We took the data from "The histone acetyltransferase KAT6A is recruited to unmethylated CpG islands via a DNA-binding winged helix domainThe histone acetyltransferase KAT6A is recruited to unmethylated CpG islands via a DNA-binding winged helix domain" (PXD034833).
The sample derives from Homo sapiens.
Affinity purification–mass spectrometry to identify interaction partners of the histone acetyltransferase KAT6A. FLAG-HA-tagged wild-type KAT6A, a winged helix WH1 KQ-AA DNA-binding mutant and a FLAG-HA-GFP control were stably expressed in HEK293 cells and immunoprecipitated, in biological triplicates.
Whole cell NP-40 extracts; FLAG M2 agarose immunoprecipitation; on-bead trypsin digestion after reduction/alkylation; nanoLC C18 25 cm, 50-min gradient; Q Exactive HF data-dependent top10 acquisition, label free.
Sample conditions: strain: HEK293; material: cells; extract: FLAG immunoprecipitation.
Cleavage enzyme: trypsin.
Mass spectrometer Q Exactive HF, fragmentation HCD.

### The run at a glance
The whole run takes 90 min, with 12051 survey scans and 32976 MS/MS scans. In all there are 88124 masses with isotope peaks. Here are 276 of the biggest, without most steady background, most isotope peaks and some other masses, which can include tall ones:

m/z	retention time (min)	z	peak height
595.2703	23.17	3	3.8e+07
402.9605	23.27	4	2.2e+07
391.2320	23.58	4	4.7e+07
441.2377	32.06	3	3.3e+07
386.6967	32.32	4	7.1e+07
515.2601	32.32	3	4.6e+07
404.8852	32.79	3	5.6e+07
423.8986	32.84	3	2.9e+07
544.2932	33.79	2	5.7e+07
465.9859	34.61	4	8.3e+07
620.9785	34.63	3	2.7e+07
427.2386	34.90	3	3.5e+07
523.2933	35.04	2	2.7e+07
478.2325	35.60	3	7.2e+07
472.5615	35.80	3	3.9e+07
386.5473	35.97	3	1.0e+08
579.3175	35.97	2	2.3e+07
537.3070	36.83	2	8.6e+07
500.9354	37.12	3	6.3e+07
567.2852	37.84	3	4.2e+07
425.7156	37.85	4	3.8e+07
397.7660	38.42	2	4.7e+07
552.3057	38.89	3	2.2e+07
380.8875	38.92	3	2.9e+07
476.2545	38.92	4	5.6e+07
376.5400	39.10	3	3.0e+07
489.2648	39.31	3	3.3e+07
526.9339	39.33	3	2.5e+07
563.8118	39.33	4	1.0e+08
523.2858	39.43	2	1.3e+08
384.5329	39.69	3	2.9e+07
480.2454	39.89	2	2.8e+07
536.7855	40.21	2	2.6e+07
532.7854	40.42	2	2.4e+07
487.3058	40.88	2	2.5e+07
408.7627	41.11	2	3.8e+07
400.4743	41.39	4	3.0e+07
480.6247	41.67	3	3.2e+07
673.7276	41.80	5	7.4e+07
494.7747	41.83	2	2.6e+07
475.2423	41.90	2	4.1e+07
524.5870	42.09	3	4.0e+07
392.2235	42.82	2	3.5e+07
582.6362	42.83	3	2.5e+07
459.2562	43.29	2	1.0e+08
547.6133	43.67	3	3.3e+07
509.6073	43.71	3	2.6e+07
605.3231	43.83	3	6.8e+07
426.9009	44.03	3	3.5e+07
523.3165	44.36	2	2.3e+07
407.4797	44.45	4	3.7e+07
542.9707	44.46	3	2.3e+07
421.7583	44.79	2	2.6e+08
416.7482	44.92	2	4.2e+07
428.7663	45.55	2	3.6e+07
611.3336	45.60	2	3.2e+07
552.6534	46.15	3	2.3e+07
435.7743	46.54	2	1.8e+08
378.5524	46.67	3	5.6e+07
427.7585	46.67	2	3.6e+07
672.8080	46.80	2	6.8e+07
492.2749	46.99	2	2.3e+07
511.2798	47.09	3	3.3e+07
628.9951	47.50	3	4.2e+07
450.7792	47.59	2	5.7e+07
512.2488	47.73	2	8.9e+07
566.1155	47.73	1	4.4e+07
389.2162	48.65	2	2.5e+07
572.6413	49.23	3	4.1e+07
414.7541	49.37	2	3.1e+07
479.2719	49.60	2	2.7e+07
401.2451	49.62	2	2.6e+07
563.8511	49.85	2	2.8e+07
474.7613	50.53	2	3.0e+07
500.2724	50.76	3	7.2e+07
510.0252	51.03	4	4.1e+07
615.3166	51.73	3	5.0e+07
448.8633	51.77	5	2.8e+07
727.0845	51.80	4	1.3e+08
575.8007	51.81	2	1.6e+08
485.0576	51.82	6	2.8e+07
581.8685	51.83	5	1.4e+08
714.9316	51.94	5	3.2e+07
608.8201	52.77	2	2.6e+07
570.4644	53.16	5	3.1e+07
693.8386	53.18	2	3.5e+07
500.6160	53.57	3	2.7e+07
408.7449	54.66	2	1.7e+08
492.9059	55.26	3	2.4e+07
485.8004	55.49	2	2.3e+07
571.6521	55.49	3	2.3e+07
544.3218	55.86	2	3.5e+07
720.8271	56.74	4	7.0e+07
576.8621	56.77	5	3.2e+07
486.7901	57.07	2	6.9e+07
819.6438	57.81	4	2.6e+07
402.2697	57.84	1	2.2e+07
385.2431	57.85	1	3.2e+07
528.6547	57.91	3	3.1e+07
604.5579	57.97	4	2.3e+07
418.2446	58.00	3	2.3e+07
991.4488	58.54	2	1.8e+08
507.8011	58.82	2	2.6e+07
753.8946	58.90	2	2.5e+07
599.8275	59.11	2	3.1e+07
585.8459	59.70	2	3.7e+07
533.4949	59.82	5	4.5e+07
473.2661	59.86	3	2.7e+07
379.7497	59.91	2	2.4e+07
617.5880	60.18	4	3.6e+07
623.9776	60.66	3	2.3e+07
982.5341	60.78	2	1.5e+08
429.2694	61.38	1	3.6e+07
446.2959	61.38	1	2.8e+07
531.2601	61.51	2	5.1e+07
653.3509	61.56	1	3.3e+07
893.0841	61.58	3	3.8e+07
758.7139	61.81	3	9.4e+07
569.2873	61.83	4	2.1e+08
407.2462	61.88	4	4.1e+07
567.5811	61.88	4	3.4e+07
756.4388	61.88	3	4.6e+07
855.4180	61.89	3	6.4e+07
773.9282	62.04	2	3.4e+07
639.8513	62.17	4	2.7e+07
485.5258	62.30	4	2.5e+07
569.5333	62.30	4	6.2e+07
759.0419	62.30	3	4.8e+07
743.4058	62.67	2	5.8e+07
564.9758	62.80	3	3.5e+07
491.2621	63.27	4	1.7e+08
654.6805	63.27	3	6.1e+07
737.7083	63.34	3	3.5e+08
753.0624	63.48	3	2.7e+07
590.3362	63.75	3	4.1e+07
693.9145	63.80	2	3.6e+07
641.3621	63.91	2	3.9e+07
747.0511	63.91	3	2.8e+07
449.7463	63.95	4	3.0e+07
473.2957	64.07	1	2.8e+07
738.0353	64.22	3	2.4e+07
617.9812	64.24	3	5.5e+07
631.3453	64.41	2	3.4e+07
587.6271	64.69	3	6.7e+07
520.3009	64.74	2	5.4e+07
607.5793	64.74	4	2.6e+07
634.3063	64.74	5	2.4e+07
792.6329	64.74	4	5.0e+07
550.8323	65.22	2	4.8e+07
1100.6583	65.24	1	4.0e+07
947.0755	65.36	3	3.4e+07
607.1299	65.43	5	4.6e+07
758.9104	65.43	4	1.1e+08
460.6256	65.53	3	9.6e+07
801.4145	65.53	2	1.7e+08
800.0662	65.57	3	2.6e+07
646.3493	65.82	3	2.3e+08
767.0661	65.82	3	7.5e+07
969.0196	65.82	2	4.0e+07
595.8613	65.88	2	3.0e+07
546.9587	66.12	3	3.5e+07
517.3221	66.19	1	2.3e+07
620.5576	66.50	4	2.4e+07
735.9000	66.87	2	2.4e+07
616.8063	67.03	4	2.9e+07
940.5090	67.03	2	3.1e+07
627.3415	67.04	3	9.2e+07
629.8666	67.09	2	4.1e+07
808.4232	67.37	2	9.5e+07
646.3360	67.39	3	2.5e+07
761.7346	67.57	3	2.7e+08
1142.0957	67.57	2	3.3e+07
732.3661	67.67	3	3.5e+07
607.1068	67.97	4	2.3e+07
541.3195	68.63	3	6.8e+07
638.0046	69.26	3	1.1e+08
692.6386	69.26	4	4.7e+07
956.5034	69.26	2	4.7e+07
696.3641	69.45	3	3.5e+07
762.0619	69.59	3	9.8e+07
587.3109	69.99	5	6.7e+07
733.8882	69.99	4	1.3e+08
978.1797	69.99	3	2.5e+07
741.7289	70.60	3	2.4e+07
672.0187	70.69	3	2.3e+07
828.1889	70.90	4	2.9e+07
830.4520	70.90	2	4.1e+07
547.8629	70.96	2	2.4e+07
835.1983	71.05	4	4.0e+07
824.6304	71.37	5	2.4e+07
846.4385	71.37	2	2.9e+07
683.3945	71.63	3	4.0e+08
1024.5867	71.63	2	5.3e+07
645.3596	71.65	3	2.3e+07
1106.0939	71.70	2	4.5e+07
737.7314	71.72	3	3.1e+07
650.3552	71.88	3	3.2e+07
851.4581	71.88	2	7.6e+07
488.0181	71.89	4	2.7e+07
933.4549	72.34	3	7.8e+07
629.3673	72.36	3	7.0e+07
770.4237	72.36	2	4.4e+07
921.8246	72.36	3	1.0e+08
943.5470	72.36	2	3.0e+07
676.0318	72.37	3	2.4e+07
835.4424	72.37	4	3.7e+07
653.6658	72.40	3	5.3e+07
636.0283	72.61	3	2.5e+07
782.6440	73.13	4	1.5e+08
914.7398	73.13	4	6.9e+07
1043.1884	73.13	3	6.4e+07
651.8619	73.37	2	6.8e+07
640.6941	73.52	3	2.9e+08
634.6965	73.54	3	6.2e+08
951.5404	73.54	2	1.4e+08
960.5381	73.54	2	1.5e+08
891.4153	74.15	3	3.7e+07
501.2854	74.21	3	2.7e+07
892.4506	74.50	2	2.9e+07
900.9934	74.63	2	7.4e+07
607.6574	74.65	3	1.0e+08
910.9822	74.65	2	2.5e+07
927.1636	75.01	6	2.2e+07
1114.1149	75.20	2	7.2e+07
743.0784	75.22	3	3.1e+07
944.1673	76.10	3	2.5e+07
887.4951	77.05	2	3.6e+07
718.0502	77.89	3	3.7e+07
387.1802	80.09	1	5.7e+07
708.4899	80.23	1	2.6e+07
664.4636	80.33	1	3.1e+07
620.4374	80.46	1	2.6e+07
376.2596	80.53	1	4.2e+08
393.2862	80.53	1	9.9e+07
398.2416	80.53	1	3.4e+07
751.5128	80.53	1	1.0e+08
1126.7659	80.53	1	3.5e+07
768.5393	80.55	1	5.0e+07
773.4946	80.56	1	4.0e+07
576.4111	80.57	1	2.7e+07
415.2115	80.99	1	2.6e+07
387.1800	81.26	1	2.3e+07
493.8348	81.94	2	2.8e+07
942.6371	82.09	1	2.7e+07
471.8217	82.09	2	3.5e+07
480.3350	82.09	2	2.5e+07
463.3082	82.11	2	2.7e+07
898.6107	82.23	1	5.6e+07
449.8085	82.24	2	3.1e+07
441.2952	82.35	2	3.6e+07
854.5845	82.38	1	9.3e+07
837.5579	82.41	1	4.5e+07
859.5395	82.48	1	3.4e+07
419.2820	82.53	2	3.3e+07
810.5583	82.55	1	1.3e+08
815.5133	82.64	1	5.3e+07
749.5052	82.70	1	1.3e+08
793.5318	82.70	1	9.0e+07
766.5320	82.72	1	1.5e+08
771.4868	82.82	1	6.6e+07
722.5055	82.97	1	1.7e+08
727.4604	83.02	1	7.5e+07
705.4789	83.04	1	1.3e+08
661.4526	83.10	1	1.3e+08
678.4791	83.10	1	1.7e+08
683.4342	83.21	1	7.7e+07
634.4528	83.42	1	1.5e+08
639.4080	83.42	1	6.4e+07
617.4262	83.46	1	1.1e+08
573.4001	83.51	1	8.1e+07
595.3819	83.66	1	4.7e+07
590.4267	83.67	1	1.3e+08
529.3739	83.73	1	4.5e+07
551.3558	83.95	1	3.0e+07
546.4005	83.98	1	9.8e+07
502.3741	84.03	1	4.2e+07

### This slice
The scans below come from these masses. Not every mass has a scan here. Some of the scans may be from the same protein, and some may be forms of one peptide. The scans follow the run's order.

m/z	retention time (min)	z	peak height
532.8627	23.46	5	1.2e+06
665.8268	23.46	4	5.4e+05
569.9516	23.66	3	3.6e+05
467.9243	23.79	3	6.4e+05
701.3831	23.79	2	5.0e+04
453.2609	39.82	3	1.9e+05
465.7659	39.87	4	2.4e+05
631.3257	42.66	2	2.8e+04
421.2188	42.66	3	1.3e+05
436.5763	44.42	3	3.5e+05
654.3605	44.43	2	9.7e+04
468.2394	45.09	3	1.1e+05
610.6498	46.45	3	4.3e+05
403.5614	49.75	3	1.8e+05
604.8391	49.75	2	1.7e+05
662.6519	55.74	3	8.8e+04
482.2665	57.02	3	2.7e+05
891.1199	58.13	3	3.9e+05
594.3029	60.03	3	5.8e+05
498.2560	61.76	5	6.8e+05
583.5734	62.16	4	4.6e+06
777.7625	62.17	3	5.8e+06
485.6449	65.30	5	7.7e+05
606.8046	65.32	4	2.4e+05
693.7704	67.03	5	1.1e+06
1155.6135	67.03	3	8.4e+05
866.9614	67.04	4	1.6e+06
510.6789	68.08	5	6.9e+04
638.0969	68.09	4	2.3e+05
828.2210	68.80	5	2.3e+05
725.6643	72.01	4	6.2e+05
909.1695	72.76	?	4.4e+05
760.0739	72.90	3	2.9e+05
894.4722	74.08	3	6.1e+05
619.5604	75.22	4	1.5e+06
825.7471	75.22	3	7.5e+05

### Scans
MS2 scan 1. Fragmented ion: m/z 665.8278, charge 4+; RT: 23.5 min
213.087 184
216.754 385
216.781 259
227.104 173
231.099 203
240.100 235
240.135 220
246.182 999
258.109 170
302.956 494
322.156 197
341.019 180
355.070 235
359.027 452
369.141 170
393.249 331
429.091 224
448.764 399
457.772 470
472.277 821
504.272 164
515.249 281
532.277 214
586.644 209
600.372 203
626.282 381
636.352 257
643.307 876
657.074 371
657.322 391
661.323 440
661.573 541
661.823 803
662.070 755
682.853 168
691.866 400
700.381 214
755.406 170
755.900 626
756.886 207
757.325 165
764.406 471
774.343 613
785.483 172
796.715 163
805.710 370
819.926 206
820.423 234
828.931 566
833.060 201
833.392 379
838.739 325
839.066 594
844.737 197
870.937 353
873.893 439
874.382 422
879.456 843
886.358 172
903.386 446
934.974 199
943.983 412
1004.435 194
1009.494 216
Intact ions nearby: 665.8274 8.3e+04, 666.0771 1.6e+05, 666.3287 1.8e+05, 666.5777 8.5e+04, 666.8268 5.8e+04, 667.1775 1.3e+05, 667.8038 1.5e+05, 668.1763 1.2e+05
Ion assignments: 246.182 y(2) +VK, 472.277 y(4) +PE, 600.372 y(5) +K, 785.483 y(7) +GK, 393.249 y(7)^2+, 457.772 y(8)^2+ +E, 636.352 y(11)^2+ +NKD, 700.381 y(12)^2+ +Q, 764.406 y(13)^2+ +Q, 828.931 y(14)^2+ +E, 879.456 y(15)^2+ +T, 586.644 y(15)^3+, 943.983 y(16)^2+ +E, 1009.494 y(17)^2+ +M, 844.737 y(21)^3+, 515.249 b(4), 643.307 b(5) +Q, 322.156 b(5)^2+, 774.343 b(6) +M, 903.386 b(7) +E, 1004.435 b(8) +T, 873.893 b(14)^2+, 805.710 b(20)^3+, 838.739 b(21)^3+ +V, 448.764 y(8)-H2O^2+, 691.866 y(12)-NH3^2+, 755.406 y(13)-H2O^2+, 755.900 y(13)-NH3^2+, 819.926 y(14)-H2O^2+, 820.423 y(14)-NH3^2+, 870.937 y(15)-NH3^2+, 934.974 y(16)-H2O^2+, 240.135 b(2)-NH3, 626.282 b(5)-NH3, 757.325 b(6)-NH3, 886.358 b(7)-NH3, 661.323 parent-H2O^4+, 661.573 parent-NH3^4+, 213.087 int ET-H2O, 227.104 int PE, 231.099 int ET, 240.100 int QE-H2O, 258.109 int QE, 661.823 parent-NH3^4+ iso1, 662.070 parent-NH3^4+ iso2
Sequences that fit:
1) KQEEQMETEQQNKDEGKKPEVK, firm
Protein: PC4 and SFRS1-interacting protein (PSIP1, O75475)

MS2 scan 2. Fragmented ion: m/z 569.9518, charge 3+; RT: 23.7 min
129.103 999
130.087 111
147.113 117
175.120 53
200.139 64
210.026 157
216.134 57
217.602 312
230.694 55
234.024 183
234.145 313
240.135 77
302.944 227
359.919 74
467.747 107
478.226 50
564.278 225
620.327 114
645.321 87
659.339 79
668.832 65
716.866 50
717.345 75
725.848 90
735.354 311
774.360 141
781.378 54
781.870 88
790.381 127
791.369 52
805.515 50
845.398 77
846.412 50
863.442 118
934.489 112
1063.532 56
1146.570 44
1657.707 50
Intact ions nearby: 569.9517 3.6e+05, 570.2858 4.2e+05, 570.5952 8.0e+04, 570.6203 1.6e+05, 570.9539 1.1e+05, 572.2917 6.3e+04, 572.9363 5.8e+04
Ion assignments: 147.113 y(1) +K, 234.145 y(2) +S, 620.327 y(6), 735.354 y(7) +D, 863.442 y(8) +K, 934.489 y(9) +A, 467.747 y(9)^2+, 1063.532 y(10) +E, 668.832 y(13)^2+ +SSV, 725.848 y(14)^2+ +N, 790.381 y(15)^2+ +E, 645.321 b(6), 774.360 b(7) +E, 845.398 b(8) +A, 781.378 b(15)^2+, 129.103 y(1)-H2O, 130.087 y(1)-NH3, 216.134 y(2)-H2O, 717.345 y(7)-H2O, 846.412 y(8)-NH3, 781.870 y(15)-NH3^2+, 240.135 b(2)-H2O, 564.278 parent-NH3^3+, 200.139 int AK
Sequences that fit:
1) KENSSVEAKDSGLESK, firm
Protein: Cyclin-dependent kinase 12 (CDK12, Q9NYV4)

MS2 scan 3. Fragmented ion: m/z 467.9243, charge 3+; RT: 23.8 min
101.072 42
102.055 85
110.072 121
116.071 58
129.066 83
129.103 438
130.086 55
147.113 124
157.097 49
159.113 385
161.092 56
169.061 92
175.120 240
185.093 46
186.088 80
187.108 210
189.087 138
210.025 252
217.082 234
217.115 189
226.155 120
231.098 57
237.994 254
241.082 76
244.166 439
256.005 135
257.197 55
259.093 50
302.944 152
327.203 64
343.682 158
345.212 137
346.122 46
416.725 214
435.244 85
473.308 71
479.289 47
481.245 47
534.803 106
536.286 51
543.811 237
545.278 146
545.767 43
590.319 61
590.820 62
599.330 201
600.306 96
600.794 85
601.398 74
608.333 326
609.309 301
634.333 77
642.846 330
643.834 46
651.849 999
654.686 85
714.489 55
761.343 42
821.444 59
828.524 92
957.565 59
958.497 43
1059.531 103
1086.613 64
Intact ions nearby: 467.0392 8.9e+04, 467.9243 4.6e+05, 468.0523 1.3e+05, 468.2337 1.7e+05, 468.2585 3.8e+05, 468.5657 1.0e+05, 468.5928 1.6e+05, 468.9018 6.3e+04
Ion assignments: 147.113 y(1) +K, 244.166 y(2) +P, 345.212 y(3) +T, 473.308 y(4) +K, 601.398 y(5) +K, 714.489 y(6) +L, 828.524 y(7) +N, 957.565 y(8) +E, 479.289 y(8)^2+, 1086.613 y(9) +E, 543.811 y(9)^2+, 608.333 y(10)^2+ +E, 651.849 y(11)^2+ +S, 187.108 b(2) +VS, 129.103 y(1)-H2O, 130.086 y(1)-NH3, 226.155 y(2)-H2O, 327.203 y(3)-H2O, 534.803 y(9)-H2O^2+, 599.330 y(10)-H2O^2+, 642.846 y(11)-H2O^2+, 159.113 a(2), 189.087 int SE-CO, 217.082 int SE, 231.098 int EE-CO, 241.082 int EE-H2O, 257.197 int KK, 259.093 int EE, 346.122 int SEE, 102.055 immonium E
Sequences that fit:
1) VSEEENLKKTPK, firm
Protein: RRP15-like protein (RRP15, Q9Y3B9)

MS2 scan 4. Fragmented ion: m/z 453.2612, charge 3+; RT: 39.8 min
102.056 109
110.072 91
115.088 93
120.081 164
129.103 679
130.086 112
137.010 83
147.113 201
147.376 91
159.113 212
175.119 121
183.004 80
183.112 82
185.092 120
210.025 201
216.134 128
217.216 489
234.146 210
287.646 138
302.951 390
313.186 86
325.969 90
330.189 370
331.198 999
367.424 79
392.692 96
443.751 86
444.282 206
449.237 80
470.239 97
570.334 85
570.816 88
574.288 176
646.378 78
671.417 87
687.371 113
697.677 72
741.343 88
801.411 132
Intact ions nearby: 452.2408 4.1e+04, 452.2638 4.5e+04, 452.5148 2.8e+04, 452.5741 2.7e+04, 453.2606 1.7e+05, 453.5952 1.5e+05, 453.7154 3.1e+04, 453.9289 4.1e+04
Ion assignments: 147.113 y(1) +K, 234.146 y(2) +S, 331.198 y(3) +P, 444.282 y(4) +L, 671.417 y(6) +NL, 216.134 b(2) +SK, 574.288 b(5) +KDD, 287.646 b(5)^2+, 687.371 b(6) +I, 801.411 b(7) +N, 129.103 y(1)-H2O, 130.086 y(1)-NH3, 313.186 y(3)-H2O, 392.692 b(7)-NH3^2+, 449.237 b(8)-NH3^2+, 185.092 int PS
Sequences that fit:
1) SKKDDINLLPSK, firm
Protein: Targeting protein for Xklp2 (TPX2, Q9ULW0)

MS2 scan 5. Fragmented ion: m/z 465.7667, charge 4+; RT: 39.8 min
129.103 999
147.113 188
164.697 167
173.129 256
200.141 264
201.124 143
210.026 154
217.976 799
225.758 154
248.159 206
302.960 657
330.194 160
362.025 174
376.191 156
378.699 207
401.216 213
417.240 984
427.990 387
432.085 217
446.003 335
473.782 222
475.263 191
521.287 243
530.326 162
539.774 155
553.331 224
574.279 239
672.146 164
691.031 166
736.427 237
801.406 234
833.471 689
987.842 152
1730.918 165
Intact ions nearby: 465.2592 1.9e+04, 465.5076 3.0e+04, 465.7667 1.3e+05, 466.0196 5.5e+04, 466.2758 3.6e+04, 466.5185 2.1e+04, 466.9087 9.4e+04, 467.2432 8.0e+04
Relative to scan 4, this peptide measures about 502.28 Da heavier. Recurring here: scan 4's b(5), b(7) and y(1). Moved by the same mass: scan 4's y(2) to 736.427 (y(7) here), y(3) to 833.471 (y(8) here).
Ion assignments: 147.113 y(1) +K, 248.159 y(2) +T, 521.287 y(5) +SSV, 736.427 y(7) +SK, 833.471 y(8) +P, 417.240 y(8)^2+, 473.782 y(9)^2+ +L, 530.326 y(10)^2+ +L, 574.279 b(5), 801.406 b(7) +IN, 401.216 b(7)^2+, 129.103 y(1)-H2O
Sequences that fit:
1) SKKDDINLLPSKSSVTK, firm
Protein: Targeting protein for Xklp2 (TPX2, Q9ULW0)

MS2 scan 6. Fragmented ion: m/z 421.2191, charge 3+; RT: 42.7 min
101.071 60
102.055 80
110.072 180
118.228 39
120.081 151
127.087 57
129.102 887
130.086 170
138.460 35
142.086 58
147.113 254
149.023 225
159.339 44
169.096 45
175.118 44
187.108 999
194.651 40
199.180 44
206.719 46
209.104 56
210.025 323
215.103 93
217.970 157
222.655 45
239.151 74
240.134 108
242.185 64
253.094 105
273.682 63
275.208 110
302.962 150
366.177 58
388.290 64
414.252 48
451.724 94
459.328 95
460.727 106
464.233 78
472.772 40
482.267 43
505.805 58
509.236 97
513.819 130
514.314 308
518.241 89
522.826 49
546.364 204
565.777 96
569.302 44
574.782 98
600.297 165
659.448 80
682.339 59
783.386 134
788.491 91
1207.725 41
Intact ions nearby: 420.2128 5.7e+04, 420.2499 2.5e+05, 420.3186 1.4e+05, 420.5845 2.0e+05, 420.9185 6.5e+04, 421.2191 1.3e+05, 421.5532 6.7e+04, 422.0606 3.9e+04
Ion assignments: 147.113 y(1) +K, 464.233 y(4) +STE, 682.339 y(6) +AF, 783.386 y(7) +T, 460.727 y(8)^2+ +H, 518.241 y(9)^2+ +D, 574.782 y(10)^2+ +L, 240.134 b(4)^2+, 129.102 y(1)-H2O, 130.086 y(1)-NH3, 451.724 y(8)-H2O^2+, 509.236 y(9)-H2O^2+, 565.777 y(10)-H2O^2+, 199.180 a(2), 366.177 int LDH, 102.055 immonium E, 110.072 immonium H, 120.081 immonium F
Sequences that fit:
1) ILDHTAFSTEK, firm
Protein: Zinc finger protein 639 (ZNF639, Q9UID6)

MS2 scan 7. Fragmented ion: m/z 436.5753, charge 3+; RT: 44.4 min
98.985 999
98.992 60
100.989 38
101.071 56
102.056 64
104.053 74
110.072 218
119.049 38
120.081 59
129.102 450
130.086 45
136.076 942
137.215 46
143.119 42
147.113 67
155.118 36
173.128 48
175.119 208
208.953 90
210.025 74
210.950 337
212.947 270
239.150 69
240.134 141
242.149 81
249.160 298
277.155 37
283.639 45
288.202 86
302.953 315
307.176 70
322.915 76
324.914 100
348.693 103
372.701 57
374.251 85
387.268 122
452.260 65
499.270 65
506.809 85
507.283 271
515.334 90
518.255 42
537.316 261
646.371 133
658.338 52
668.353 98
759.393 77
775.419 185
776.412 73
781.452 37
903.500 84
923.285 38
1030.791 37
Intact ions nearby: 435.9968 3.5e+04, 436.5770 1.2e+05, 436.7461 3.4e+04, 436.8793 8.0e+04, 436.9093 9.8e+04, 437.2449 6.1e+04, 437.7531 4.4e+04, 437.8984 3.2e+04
Ion assignments: 175.119 y(1) +R, 288.202 y(2) +I, 387.268 y(3) +V, 515.334 y(4) +Q, 646.371 y(5) +M, 775.419 y(6) +E, 903.500 y(7) +K, 452.260 y(7)^2+, 277.155 b(2) +YL, 507.283 y(8)-H2O^2+, 249.160 a(2), 101.071 immonium Q, 102.056 immonium E, 104.053 immonium M, 136.076 immonium Y
Sequences that fit:
1) YLQKEMQVIR, firm
Protein: Schlafen family member 11 (SLFN11, Q7Z7L1)

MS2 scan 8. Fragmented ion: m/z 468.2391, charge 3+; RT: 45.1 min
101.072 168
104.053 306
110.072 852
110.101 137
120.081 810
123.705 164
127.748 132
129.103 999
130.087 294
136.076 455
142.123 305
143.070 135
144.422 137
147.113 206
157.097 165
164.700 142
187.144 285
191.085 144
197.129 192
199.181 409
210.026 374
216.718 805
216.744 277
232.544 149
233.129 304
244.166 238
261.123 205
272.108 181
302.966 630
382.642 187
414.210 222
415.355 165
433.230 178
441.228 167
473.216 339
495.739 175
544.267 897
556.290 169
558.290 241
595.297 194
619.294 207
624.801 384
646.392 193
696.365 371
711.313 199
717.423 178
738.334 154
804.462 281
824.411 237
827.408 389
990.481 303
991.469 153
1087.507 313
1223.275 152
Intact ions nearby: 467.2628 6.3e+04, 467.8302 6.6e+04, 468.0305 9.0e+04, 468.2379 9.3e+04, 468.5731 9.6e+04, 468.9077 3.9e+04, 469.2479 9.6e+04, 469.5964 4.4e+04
Ion assignments: 696.365 y(5), 827.408 y(6) +M, 414.210 y(6)^2+, 990.481 y(7) +Y, 495.739 y(7)^2+, 1087.507 y(8) +P, 544.267 y(8)^2+, 197.129 b(2)-H2O, 558.290 b(5)-H2O, 187.144 a(2), 104.053 immonium M, 136.076 immonium Y
Sequences that fit:
1) ITTPYMTKYER, good
Protein: DNA-directed RNA polymerases I, II, and III subunit RPABC2 (POLR2F, P61218)

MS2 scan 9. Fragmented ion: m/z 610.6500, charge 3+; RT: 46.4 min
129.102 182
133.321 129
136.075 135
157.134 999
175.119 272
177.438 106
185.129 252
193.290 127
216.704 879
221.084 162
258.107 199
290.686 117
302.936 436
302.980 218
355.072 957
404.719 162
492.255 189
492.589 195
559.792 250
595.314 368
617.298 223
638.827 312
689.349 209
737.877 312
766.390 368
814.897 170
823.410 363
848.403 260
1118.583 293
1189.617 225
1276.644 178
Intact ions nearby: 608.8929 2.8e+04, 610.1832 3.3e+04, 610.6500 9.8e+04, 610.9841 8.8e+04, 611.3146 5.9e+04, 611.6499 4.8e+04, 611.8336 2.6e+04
Ion assignments: 175.119 y(1) +R, 1118.583 y(10), 559.792 y(10)^2+, 1189.617 y(11) +A, 595.314 y(11)^2+, 1276.644 y(12) +S, 638.827 y(12)^2+, 689.349 y(13)^2+ +T, 737.877 y(14)^2+ +P, 766.390 y(15)^2+ +G, 823.410 y(16)^2+ +N, 185.129 b(2) +AI, 814.897 y(16)-NH3^2+, 157.134 a(2)
Sequences that fit:
1) AINGPTSASGDDISKLQR, good
Protein: RNA-binding protein FXR1 (FXR1, P51114)

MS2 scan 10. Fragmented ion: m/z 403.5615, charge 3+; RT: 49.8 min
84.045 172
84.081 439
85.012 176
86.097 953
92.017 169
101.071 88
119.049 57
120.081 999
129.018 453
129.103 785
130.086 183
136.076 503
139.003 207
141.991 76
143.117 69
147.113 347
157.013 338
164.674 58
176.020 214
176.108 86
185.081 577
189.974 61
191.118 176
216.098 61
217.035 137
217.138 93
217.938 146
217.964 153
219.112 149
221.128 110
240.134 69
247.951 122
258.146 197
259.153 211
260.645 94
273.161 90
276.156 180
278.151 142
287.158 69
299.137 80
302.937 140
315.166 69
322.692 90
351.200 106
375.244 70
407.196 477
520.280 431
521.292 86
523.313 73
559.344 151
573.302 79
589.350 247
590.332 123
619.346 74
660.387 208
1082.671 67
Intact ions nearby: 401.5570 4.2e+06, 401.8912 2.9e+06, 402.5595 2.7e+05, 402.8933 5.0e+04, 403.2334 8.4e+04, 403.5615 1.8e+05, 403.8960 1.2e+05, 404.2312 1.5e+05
Ion assignments: 147.113 y(1) +K, 276.156 y(2) +E, 407.196 y(3) +M, 520.280 y(4) +I, 260.645 y(4)^2+, 619.346 y(5) +V, 375.244 b(3) +FKV, 590.332 b(5) +SQ, 129.103 y(1)-H2O, 130.086 y(1)-NH3, 258.146 y(2)-H2O, 573.302 b(5)-NH3, 287.158 b(5)-NH3^2+, 315.166 int VSQ, 84.045 immonium E-H2O, 84.081 immonium K-NH3, 86.097 immonium L/I, 101.071 immonium Q, 120.081 immonium F
Sequences that fit:
1) FKVSQVIMEK, firm
Protein: PC4 and SFRS1-interacting protein (PSIP1, O75475)

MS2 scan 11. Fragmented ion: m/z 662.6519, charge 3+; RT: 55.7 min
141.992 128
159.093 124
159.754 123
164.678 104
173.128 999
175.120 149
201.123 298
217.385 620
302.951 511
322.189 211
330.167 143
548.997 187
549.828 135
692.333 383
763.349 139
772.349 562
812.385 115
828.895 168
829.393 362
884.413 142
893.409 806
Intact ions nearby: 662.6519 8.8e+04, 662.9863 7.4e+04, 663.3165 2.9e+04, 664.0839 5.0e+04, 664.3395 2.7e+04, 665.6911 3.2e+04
Ion assignments: 175.120 y(1) +R, 692.333 y(11)^2+, 772.349 y(12)^2+ +C[Carbamidomethyl], 828.895 y(13)^2+ +I, 893.409 y(14)^2+ +E, 201.123 b(2) +TV, 330.167 b(3) +E, 763.349 y(12)-H2O^2+, 884.413 y(14)-H2O^2+, 829.393 b(7)-H2O, 173.128 a(2)
Sequences that fit:
1) TVEIC[Carbamidomethyl]PFSFDSRDKER, good
Protein: Targeting protein for Xklp2 (TPX2, Q9ULW0)

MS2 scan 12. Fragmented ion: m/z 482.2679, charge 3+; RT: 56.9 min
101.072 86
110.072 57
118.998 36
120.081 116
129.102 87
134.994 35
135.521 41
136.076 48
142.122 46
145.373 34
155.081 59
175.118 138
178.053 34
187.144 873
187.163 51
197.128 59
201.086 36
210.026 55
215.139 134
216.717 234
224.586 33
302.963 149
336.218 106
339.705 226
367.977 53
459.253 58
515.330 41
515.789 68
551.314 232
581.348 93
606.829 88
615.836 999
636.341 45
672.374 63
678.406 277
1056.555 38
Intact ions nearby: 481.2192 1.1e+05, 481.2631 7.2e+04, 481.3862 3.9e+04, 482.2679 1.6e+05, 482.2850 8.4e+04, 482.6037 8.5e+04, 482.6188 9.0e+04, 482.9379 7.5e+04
Ion assignments: 175.118 y(1) +R, 515.330 y(5), 336.218 y(6)^2+ +R, 459.253 y(8)^2+ +MD, 515.789 y(9)^2+ +L, 551.314 y(10)^2+ +A, 615.836 y(11)^2+ +E, 672.374 y(12)^2+ +I, 215.139 b(2) +TI, 606.829 y(11)-H2O^2+, 197.128 b(2)-H2O, 187.144 a(2), 201.086 int EA
Sequences that fit:
1) TIEALMDRGAIVR, firm
Protein: Small ribosomal subunit protein bS6m (MRPS6, P82932)

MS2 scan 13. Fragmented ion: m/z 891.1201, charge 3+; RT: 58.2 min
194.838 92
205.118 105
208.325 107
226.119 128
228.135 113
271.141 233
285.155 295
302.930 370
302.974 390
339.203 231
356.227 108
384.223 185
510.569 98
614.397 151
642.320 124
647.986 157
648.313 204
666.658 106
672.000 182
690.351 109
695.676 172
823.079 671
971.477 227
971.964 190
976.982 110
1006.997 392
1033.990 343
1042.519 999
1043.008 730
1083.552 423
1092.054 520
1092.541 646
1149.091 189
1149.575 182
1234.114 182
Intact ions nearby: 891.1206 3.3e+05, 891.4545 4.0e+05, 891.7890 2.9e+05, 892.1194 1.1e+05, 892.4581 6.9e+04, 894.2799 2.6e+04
Ion assignments: 205.118 y(2) +VS, 642.320 b(6), 1083.552 b(10), 971.477 b(17)^2+, 1006.997 b(18)^2+ +A, 1042.519 b(19)^2+ +A, 1092.054 b(20)^2+ +V, 1234.114 b(23)^2+ +LNG, 1033.990 b(19)-NH3^2+, 228.135 a(3), 271.141 int NGV, 285.155 int LNG, 384.223 int VLNG
Sequences that fit:
1) TPGEEKINTLKEENTQEAAVLNGVS, good
Protein: RNA-binding protein FXR1 (FXR1, P51114)

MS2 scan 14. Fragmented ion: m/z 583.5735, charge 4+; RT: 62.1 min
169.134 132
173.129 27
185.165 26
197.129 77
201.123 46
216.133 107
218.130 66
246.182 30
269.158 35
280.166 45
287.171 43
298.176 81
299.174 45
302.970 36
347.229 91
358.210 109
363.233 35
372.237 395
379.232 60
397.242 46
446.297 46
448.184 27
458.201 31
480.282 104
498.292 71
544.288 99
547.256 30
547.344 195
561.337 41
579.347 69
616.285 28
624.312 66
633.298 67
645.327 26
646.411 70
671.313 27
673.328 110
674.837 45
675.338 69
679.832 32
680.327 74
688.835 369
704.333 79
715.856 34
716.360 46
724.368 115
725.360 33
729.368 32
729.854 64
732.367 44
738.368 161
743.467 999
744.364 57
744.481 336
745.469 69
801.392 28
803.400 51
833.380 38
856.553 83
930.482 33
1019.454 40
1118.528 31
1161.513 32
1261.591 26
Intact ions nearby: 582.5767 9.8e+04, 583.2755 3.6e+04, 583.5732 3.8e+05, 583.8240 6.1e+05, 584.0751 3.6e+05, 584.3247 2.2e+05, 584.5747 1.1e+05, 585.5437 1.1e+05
Ion assignments: 246.182 y(2) +VK, 347.229 y(3) +T, 446.297 y(4) +V, 547.344 y(5) +T, 646.411 y(6) +V, 743.467 y(7) +P, 372.237 y(7)^2+, 856.553 y(8) +I, 216.133 b(2) +SK, 287.171 b(3) +A, 358.210 b(4) +A, 544.288 b(5) +W, 673.328 b(6) +E, 744.364 b(7) +A, 801.392 b(8) +G, 624.312 b(12)^2+, 688.835 b(13)^2+ +E, 738.368 b(14)^2+ +V, 363.233 y(7)-H2O^2+, 269.158 b(3)-H2O, 679.832 b(13)-H2O^2+, 680.327 b(13)-NH3^2+, 729.368 b(14)-H2O^2+, 729.854 b(14)-NH3^2+, 169.134 int PV-CO, 173.129 int VT-CO, 197.129 int PV, 201.123 int VT, 280.166 int PVT-H2O, 298.176 int PVT, 397.242 int PVTV, 448.184 int FGNE, 458.201 int AAWE, 498.292 int PVTVT
Sequences that fit:
1) SKAAWEAGKFGNEVIPVTVTVK, firm
Protein: Acetyl-CoA acetyltransferase, mitochondrial (ACAT1, P24752)

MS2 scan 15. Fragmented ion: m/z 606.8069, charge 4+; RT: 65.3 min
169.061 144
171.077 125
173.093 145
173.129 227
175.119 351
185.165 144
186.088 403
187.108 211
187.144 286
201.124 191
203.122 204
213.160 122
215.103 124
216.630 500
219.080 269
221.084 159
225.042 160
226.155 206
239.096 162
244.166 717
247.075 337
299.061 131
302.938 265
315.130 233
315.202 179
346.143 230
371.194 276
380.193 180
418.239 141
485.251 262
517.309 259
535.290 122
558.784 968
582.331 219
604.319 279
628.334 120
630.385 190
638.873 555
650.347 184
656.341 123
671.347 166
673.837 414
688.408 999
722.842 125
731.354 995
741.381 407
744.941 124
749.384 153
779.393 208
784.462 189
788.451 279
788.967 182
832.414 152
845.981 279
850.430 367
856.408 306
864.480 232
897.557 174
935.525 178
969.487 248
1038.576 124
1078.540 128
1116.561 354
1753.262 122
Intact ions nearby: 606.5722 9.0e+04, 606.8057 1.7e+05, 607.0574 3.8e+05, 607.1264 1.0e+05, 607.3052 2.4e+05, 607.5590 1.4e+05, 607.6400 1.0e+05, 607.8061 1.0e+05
Ion assignments: 175.119 y(1) +R, 418.239 y(3) +KD, 604.319 y(4) +W, 741.381 y(5) +H, 371.194 y(5)^2+, 856.408 y(6) +D, 969.487 y(7) +L, 485.251 y(7)^2+, 1116.561 y(8) +F, 558.784 y(8)^2+, 673.837 y(10)^2+ +MV, 731.354 y(11)^2+ +D, 535.290 b(4), 749.384 b(6) +VD, 850.430 b(7) +T, 1078.540 b(9) +LD, 722.842 y(11)-NH3^2+, 832.414 b(7)-H2O, 346.143 int DMV
Sequences that fit:
1) KKYDVDTLDMVFLDHWKDR, firm
Protein: Catechol O-methyltransferase (COMT, P21964)

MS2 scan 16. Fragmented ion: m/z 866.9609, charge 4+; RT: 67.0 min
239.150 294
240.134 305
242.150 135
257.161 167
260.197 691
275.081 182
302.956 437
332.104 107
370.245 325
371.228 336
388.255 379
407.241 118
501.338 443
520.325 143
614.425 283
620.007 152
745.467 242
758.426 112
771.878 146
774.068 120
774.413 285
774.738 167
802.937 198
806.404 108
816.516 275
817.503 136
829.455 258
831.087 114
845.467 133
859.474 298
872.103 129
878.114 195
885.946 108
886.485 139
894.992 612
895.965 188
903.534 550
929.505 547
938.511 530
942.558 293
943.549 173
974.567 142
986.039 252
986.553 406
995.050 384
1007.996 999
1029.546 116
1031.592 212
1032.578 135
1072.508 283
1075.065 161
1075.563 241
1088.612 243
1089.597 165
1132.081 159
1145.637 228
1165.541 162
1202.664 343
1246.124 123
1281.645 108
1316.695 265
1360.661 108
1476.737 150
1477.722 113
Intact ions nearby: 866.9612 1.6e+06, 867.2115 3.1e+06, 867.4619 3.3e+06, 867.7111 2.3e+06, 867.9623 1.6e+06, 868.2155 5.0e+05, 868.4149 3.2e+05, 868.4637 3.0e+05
Ion assignments: 260.197 y(2) +KL, 388.255 y(3) +Q, 501.338 y(4) +I, 614.425 y(5) +L, 745.467 y(6) +M, 816.516 y(7) +A, 903.534 y(8) +S, 974.567 y(9) +A, 1031.592 y(10) +G, 1088.612 y(11) +G, 1145.637 y(12) +G, 1202.664 y(13) +G, 1316.695 y(14) +N, 1476.737 y(15) +C[Carbamidomethyl], 407.241 b(4), 520.325 b(5) +L, 758.426 b(7) +TH, 829.455 b(8) +A, 942.558 b(9) +L, 774.413 b(14)^2+, 802.937 b(15)^2+ +G, 859.474 b(16)^2+ +L, 894.992 b(17)^2+ +A, 938.511 b(18)^2+ +S, 995.050 b(19)^2+ +I, 1075.065 b(20)^2+ +C[Carbamidomethyl], 1132.081 b(21)^2+ +N, 774.068 b(22)^3+ +G, 1246.124 b(25)^2+ +GGG, 831.087 b(25)^3+, 1281.645 b(26)^2+ +A, 1360.661 b(28)^2+ +SA, 370.245 y(3)-H2O, 371.228 y(3)-NH3, 886.485 b(17)-NH3^2+, 929.505 b(18)-H2O^2+, 986.039 b(19)-H2O^2+, 986.553 b(19)-NH3^2+, 242.150 int IQ, 257.161 int KQ, 275.081 int C[Carbamidomethyl]N, 332.104 int C[Carbamidomethyl]NG, 1075.563 b(20)^2+ iso1
Sequences that fit:
1) IVGHLTHALKQGEYGLASIC[Carbamidomethyl]NGGGGASAMLIQKL, firm
Protein: Acetyl-CoA acetyltransferase, mitochondrial (ACAT1, P24752)

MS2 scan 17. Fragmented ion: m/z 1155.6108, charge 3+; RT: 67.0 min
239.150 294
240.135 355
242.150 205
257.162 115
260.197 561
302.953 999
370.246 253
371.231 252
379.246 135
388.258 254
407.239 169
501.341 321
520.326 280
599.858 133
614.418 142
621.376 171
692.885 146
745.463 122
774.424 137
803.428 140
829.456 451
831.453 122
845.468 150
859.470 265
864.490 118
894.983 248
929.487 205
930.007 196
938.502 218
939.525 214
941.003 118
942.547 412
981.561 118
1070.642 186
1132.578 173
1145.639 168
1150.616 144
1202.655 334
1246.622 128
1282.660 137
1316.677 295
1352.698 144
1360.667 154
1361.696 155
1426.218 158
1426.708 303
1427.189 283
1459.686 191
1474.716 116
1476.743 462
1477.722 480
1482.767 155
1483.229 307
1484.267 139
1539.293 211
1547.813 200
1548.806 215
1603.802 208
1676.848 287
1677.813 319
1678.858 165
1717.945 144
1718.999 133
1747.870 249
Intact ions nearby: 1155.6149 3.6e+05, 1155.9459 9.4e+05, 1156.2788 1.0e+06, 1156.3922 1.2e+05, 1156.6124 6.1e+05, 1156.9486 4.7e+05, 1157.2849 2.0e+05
Same neutral mass as scan 16, in a different charge state and at about the same time. Recurring here: scan 16's y(3), y(4), y(5), y(6), y(12), y(13), y(14) and y(15).
Ion assignments: 260.197 y(2) +KL, 388.258 y(3) +Q, 501.341 y(4) +I, 614.418 y(5) +L, 745.463 y(6) +M, 1145.639 y(12), 1202.655 y(13) +G, 1316.677 y(14) +N, 1476.743 y(15) +C[Carbamidomethyl], 1676.848 y(17) +SI, 1747.870 y(18) +A, 407.239 b(4), 520.326 b(5) +L, 621.376 b(6) +T, 829.456 b(8) +HA, 942.547 b(9) +L, 1070.642 b(10) +K, 599.858 b(11)^2+ +Q, 692.885 b(13)^2+ +GE, 1547.813 b(14) +Y, 774.424 b(14)^2+, 1717.945 b(16) +GL, 859.470 b(16)^2+, 894.983 b(17)^2+ +A, 938.502 b(18)^2+ +S, 1360.667 b(28)^2+, 1426.218 b(29)^2+ +M, 1482.767 b(30)^2+ +L, 1539.293 b(31)^2+ +I, 370.246 y(3)-H2O, 371.231 y(3)-NH3, 1459.686 y(15)-NH3, 929.487 b(18)-H2O^2+, 930.007 b(18)-NH3^2+, 379.246 a(4), 242.150 int IQ, 257.162 int KQ, 1548.806 b(14) iso1
Sequences that fit:
1) IVGHLTHALKQGEYGLASIC[Carbamidomethyl]NGGGGASAMLIQKL, firm
Protein: Acetyl-CoA acetyltransferase, mitochondrial (ACAT1, P24752)

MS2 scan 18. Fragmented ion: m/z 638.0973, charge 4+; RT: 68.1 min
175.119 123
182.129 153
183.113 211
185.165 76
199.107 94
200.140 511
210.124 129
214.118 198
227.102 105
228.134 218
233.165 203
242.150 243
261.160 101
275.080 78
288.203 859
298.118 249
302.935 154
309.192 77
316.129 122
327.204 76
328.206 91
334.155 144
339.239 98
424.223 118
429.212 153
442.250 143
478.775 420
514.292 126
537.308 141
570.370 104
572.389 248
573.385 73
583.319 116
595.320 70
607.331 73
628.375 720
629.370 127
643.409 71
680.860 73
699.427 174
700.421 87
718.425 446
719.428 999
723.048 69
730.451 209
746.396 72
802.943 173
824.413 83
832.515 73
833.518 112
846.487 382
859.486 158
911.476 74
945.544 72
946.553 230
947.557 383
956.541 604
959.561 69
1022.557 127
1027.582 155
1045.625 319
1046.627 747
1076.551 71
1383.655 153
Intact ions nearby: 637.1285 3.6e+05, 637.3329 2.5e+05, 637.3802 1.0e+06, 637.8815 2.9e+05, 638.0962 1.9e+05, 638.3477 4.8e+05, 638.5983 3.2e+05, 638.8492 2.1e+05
Ion assignments: 643.409 y(6), 730.451 y(7) +S, 859.486 y(8) +E, 956.541 y(9) +P, 478.775 y(9)^2+, 1027.582 y(10) +A, 514.292 y(10)^2+, 607.331 y(11)^2+ +W, 680.860 y(12)^2+ +F, 1076.551 b(9), 595.320 b(10)^2+ +I, 228.134 b(4)-H2O^2+, 911.476 b(8)-H2O
Sequences that fit:
1) ESKKEDLVFIFWAPESAPLKSK, good
Protein: Cofilin-1 (CFL1, P23528) (or a close relative)

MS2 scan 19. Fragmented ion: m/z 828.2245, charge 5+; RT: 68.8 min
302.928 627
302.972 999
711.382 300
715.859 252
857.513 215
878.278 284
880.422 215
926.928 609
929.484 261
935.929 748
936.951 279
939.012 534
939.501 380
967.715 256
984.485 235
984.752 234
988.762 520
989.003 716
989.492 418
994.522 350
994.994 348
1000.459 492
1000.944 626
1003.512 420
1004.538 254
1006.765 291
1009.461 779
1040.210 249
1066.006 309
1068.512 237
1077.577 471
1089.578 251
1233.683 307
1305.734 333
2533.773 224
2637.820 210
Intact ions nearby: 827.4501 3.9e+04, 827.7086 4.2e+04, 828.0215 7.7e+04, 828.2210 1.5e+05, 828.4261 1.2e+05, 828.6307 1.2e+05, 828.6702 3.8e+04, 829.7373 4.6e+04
Ion assignments: 857.513 y(8), 1233.683 y(12), 939.012 y(19)^2+, 935.929 b(17)^2+, 1009.461 b(18)^2+ +F, 1066.006 b(19)^2+ +L, 994.522 y(20)-NH3^2+, 926.928 b(17)-H2O^2+, 1000.459 b(18)-H2O^2+, 1000.944 b(18)-NH3^2+
Sequences that fit:
1) HFAC[Carbamidomethyl]EQNLLSRPDGSASFLQGDTSVLAGVYGPAEVKVSK as its M+2 isotope, tentative
2) HFAC[Carbamidomethyl]EQNLLSRPDGSASFLQ[Deamidated]GDTSVLAGVYGPAEVKVSK as its M+1 isotope, speculative
Deamidation and a 13C precursor both add about 1 Da.
Protein: Exosome complex component RRP46 (EXOSC5, Q9NQT4), if the peptide is right

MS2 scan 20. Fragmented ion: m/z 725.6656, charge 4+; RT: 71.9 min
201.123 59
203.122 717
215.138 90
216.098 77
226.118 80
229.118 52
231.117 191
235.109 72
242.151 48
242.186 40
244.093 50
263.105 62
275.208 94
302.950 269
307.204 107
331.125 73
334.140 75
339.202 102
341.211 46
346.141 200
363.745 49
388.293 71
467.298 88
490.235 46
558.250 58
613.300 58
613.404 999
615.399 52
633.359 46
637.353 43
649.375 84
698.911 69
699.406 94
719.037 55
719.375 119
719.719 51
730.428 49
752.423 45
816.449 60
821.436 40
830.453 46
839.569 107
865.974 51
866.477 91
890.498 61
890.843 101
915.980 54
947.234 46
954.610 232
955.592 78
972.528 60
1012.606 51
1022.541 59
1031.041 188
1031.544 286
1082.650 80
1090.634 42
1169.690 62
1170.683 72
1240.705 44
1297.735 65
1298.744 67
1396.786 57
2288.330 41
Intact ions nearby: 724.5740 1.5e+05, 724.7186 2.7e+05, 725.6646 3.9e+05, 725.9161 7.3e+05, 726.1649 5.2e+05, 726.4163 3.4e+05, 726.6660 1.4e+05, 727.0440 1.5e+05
Ion assignments: 275.208 y(2) +KK, 388.293 y(3) +L, 613.404 y(5) +PQ, 307.204 y(5)^2+, 363.745 y(6)^2+ +I, 839.569 y(7) +I, 954.610 y(8) +D, 1082.650 y(9) +Q, 1169.690 y(10) +S, 1240.705 y(11) +A, 1297.735 y(12) +G, 649.375 y(12)^2+, 698.911 y(13)^2+ +V, 1090.634 y(20)^2+, 890.498 y(25)^3+, 231.117 b(2) +MV, 346.141 b(3) +D, 752.423 b(14)^2+, 830.453 b(16)^2+ +VG, 865.974 b(17)^2+ +A, 1031.041 b(20)^2+ +SQD, 1022.541 b(20)-NH3^2+, 203.122 a(2), 201.123 int VT, 215.138 int TL, 216.098 int SQ, 226.118 int PQ, 229.118 int DI, 242.151 int QL, 242.186 int LK, 244.093 int QD, 331.125 int SQD, 334.140 int DFA, 339.202 int IPQ, 467.298 int PQLK, 866.477 b(17)^2+ iso1, 1031.544 b(20)^2+ iso1, 1170.683 y(10) iso1, 1298.744 y(12) iso1
Sequences that fit:
1) MVDFAGVKDKVTLVVGASQDIIPQLKK, firm
Protein: Catechol O-methyltransferase (COMT, P21964)

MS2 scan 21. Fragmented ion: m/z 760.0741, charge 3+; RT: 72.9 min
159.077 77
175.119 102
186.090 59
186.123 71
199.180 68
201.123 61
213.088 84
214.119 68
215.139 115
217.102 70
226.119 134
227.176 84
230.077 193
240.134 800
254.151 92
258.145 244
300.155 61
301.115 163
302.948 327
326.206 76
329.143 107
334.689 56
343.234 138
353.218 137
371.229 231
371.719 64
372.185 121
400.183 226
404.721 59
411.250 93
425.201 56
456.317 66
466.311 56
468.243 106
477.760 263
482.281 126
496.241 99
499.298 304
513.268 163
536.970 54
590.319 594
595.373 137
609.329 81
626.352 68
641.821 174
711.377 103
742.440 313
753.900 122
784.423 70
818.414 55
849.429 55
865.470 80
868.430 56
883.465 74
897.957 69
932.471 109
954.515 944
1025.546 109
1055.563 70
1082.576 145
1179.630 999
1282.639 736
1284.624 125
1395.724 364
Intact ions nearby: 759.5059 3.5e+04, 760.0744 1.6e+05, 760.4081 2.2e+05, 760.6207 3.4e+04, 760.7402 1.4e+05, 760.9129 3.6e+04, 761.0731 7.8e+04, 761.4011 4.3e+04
Ion assignments: 175.119 y(1) +R, 411.250 y(3) +HV, 482.281 y(4) +A, 595.373 y(5) +L, 742.440 y(6) +F, 371.719 y(6)^2+, 954.515 y(8) +PD, 477.760 y(8)^2+, 1025.546 y(9) +A, 1082.576 y(10) +G, 1179.630 y(11) +P, 590.319 y(11)^2+, 1282.639 y(12) +C, 641.821 y(12)^2+, 1395.724 y(13) +I, 897.957 y(17)^2+, 159.077 b(2) +GT, 258.145 b(3) +V, 371.229 b(4) +L, 784.423 b(8), 240.134 b(3)-H2O, 353.218 b(4)-H2O, 466.311 b(5)-H2O, 865.470 b(9)-H2O, 343.234 a(4), 186.123 int NV-CO, 199.180 int LL-CO, 201.123 int TV, 213.088 int PD, 214.119 int NV, 217.102 int IC, 226.119 int PGA, 227.176 int LL, 230.077 int DN, 300.155 int LAD, 301.115 int ADN, 400.183 int ADNV
Sequences that fit:
1) GTVLLADNVICPGAPDFLAHVR, firm
Protein: Catechol O-methyltransferase (COMT, P21964)

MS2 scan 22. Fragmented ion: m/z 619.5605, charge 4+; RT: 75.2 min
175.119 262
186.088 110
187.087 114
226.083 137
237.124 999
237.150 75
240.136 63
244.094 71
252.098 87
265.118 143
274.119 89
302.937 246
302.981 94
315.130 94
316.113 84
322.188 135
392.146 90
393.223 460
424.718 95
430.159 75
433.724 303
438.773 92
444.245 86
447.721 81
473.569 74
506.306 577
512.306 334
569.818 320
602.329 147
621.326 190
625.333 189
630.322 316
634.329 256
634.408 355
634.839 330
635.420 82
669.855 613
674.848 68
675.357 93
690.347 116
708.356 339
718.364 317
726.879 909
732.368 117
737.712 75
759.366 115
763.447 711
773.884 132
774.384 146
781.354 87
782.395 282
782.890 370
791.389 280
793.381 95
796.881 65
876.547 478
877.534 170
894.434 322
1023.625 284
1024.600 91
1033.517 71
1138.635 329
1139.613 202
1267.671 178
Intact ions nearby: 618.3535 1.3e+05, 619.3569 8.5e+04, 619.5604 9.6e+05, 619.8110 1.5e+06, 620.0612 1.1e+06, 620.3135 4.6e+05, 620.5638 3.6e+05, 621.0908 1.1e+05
Ion assignments: 175.119 y(1) +R, 322.188 y(2) +F, 393.223 y(3) +A, 634.408 y(5) +KL, 763.447 y(6) +E, 876.547 y(7) +L, 438.773 y(7)^2+, 512.306 y(8)^2+ +F, 1138.635 y(9) +D, 569.818 y(9)^2+, 1267.671 y(10) +E, 634.329 y(10)^2+, 669.855 y(11)^2+ +A, 726.879 y(12)^2+ +N, 791.389 y(13)^2+ +E, 737.712 y(18)^3+, 265.118 b(2) +TY, 506.306 b(4) +KI, 621.326 b(5) +D, 708.356 b(6) +S, 894.434 b(7) +W, 447.721 b(7)^2+, 625.333 y(10)-H2O^2+, 718.364 y(12)-NH3^2+, 782.395 y(13)-H2O^2+, 782.890 y(13)-NH3^2+, 1033.517 y(17)-NH3^2+, 690.347 b(6)-H2O, 237.124 a(2), 186.088 int NA, 226.083 int EN-H2O, 244.094 int EN, 274.119 int SW, 315.130 int ENA, 316.113 int AED, 392.146 int EDF, 430.159 int NAED, 444.245 int KIDS
Sequences that fit:
1) TYKIDSWENAEDFLEKLAFR, firm
Protein: Nucleolar GTP-binding protein 2 (GNL2, Q13823)

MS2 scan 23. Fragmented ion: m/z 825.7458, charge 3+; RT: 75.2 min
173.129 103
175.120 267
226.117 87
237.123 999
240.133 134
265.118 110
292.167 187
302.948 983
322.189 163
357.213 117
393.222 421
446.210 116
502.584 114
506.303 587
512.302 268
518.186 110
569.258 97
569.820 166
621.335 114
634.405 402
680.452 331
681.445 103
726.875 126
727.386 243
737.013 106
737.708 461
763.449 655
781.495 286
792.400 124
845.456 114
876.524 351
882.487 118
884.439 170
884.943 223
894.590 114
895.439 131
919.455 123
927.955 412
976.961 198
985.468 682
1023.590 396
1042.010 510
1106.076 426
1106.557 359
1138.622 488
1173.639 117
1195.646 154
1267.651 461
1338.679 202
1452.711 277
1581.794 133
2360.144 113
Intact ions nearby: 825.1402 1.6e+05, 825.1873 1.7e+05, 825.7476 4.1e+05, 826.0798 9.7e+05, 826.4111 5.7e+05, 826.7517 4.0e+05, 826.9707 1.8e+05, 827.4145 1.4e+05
The same neutral mass as scan 22, at another charge and at about the same time. Shared peaks include scan 22's y(5), y(6), y(8)^2+, y(9), y(9)^2+, y(10), y(12)^2+ and y(18)^3+.
Ion assignments: 175.120 y(1) +R, 322.189 y(2) +F, 393.222 y(3) +A, 634.405 y(5) +KL, 763.449 y(6) +E, 876.524 y(7) +L, 1023.590 y(8) +F, 512.302 y(8)^2+, 1138.622 y(9) +D, 569.820 y(9)^2+, 1267.651 y(10) +E, 1338.679 y(11) +A, 726.875 y(12)^2+ +N, 1581.794 y(13) +E, 884.439 y(14)^2+ +W, 927.955 y(15)^2+ +S, 1106.076 y(18)^2+ +KID, 737.708 y(18)^3+, 265.118 b(2) +TY, 506.303 b(4) +KI, 621.335 b(5) +D, 569.258 b(9)^2+, 985.468 b(16)^2+, 1042.010 b(17)^2+ +L, 919.455 y(15)-NH3^2+, 976.961 b(16)-NH3^2+, 237.123 a(2), 292.167 int YK, 357.213 int KID, 518.186 int DSWE, 884.943 y(14)^2+ iso1
Sequences that fit:
1) TYKIDSWENAEDFLEKLAFR, firm
Protein: Nucleolar GTP-binding protein 2 (GNL2, Q13823)

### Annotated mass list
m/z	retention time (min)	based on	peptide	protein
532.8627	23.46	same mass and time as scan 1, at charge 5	KQEEQMETEQQNKDEGKKPEVK	PSIP1
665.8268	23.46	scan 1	KQEEQMETEQQNKDEGKKPEVK	PSIP1
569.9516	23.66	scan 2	KENSSVEAKDSGLESK	CDK12
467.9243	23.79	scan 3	VSEEENLKKTPK	RRP15
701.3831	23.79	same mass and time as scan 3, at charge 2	VSEEENLKKTPK	RRP15
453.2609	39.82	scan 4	SKKDDINLLPSK	TPX2
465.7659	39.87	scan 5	SKKDDINLLPSKSSVTK	TPX2
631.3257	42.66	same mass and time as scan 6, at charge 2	ILDHTAFSTEK	ZNF639
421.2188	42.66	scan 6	ILDHTAFSTEK	ZNF639
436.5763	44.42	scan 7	YLQKEMQVIR	SLFN11
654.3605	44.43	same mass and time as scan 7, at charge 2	YLQKEMQVIR	SLFN11
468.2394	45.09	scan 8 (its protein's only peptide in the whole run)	ITTPYMTKYER	POLR2F (rests on one peptide)
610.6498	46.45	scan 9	AINGPTSASGDDISKLQR	FXR1
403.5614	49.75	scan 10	FKVSQVIMEK	PSIP1
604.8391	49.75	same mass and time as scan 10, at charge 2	FKVSQVIMEK	PSIP1
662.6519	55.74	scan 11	TVEIC[Carbamidomethyl]PFSFDSRDKER	TPX2
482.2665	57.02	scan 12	TIEALMDRGAIVR	MRPS6
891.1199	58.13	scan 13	TPGEEKINTLKEENTQEAAVLNGVS	FXR1
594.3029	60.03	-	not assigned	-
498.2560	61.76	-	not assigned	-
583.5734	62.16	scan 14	SKAAWEAGKFGNEVIPVTVTVK	ACAT1
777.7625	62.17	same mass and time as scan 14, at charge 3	SKAAWEAGKFGNEVIPVTVTVK	ACAT1
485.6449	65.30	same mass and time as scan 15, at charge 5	KKYDVDTLDMVFLDHWKDR	COMT
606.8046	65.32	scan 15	KKYDVDTLDMVFLDHWKDR	COMT
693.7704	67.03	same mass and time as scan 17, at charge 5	IVGHLTHALKQGEYGLASIC[Carbamidomethyl]NGGGGASAMLIQKL	ACAT1
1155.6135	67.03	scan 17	IVGHLTHALKQGEYGLASIC[Carbamidomethyl]NGGGGASAMLIQKL	ACAT1
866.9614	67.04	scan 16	IVGHLTHALKQGEYGLASIC[Carbamidomethyl]NGGGGASAMLIQKL	ACAT1
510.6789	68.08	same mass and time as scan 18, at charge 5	ESKKEDLVFIFWAPESAPLKSK	CFL1 (or a close relative)
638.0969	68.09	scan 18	ESKKEDLVFIFWAPESAPLKSK	CFL1 (or a close relative)
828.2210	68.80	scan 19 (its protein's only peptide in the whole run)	HFAC[Carbamidomethyl]EQNLLSRPDGSASFLQGDTSVLAGVYGPAEVKVSK as its M+2 isotope (uncertain)	EXOSC5, if the peptide is right (rests on one peptide)
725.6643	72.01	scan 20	MVDFAGVKDKVTLVVGASQDIIPQLKK	COMT
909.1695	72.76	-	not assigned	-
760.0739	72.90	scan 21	GTVLLADNVICPGAPDFLAHVR	COMT
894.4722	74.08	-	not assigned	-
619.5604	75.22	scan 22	TYKIDSWENAEDFLEKLAFR	GNL2
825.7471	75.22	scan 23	TYKIDSWENAEDFLEKLAFR	GNL2

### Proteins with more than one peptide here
- Scans 1 and 10: 2 peptides of PC4 and SFRS1-interacting protein (PSIP1, O75475). These scans cover residues 317-338 and 406-415 of its 530 residues.
- Scans 4, 5 and 11: 3 peptides of Targeting protein for Xklp2 (TPX2, Q9ULW0). These scans cover residues 346-362 and 532-547 of its 747 residues.
- Scans 9 and 13: 2 peptides of RNA-binding protein FXR1 (FXR1, P51114). These scans cover residues 579-621 of its 621 residues.
- Scans 14, 16 and 17: 2 peptides of Acetyl-CoA acetyltransferase, mitochondrial (ACAT1, P24752). These scans cover residues 222-243 and 394-427 of its 427 residues.
- Scans 15, 20 and 21: 3 peptides of Catechol O-methyltransferase (COMT, P21964). These scans cover residues 152-196 and 213-234 of its 271 residues.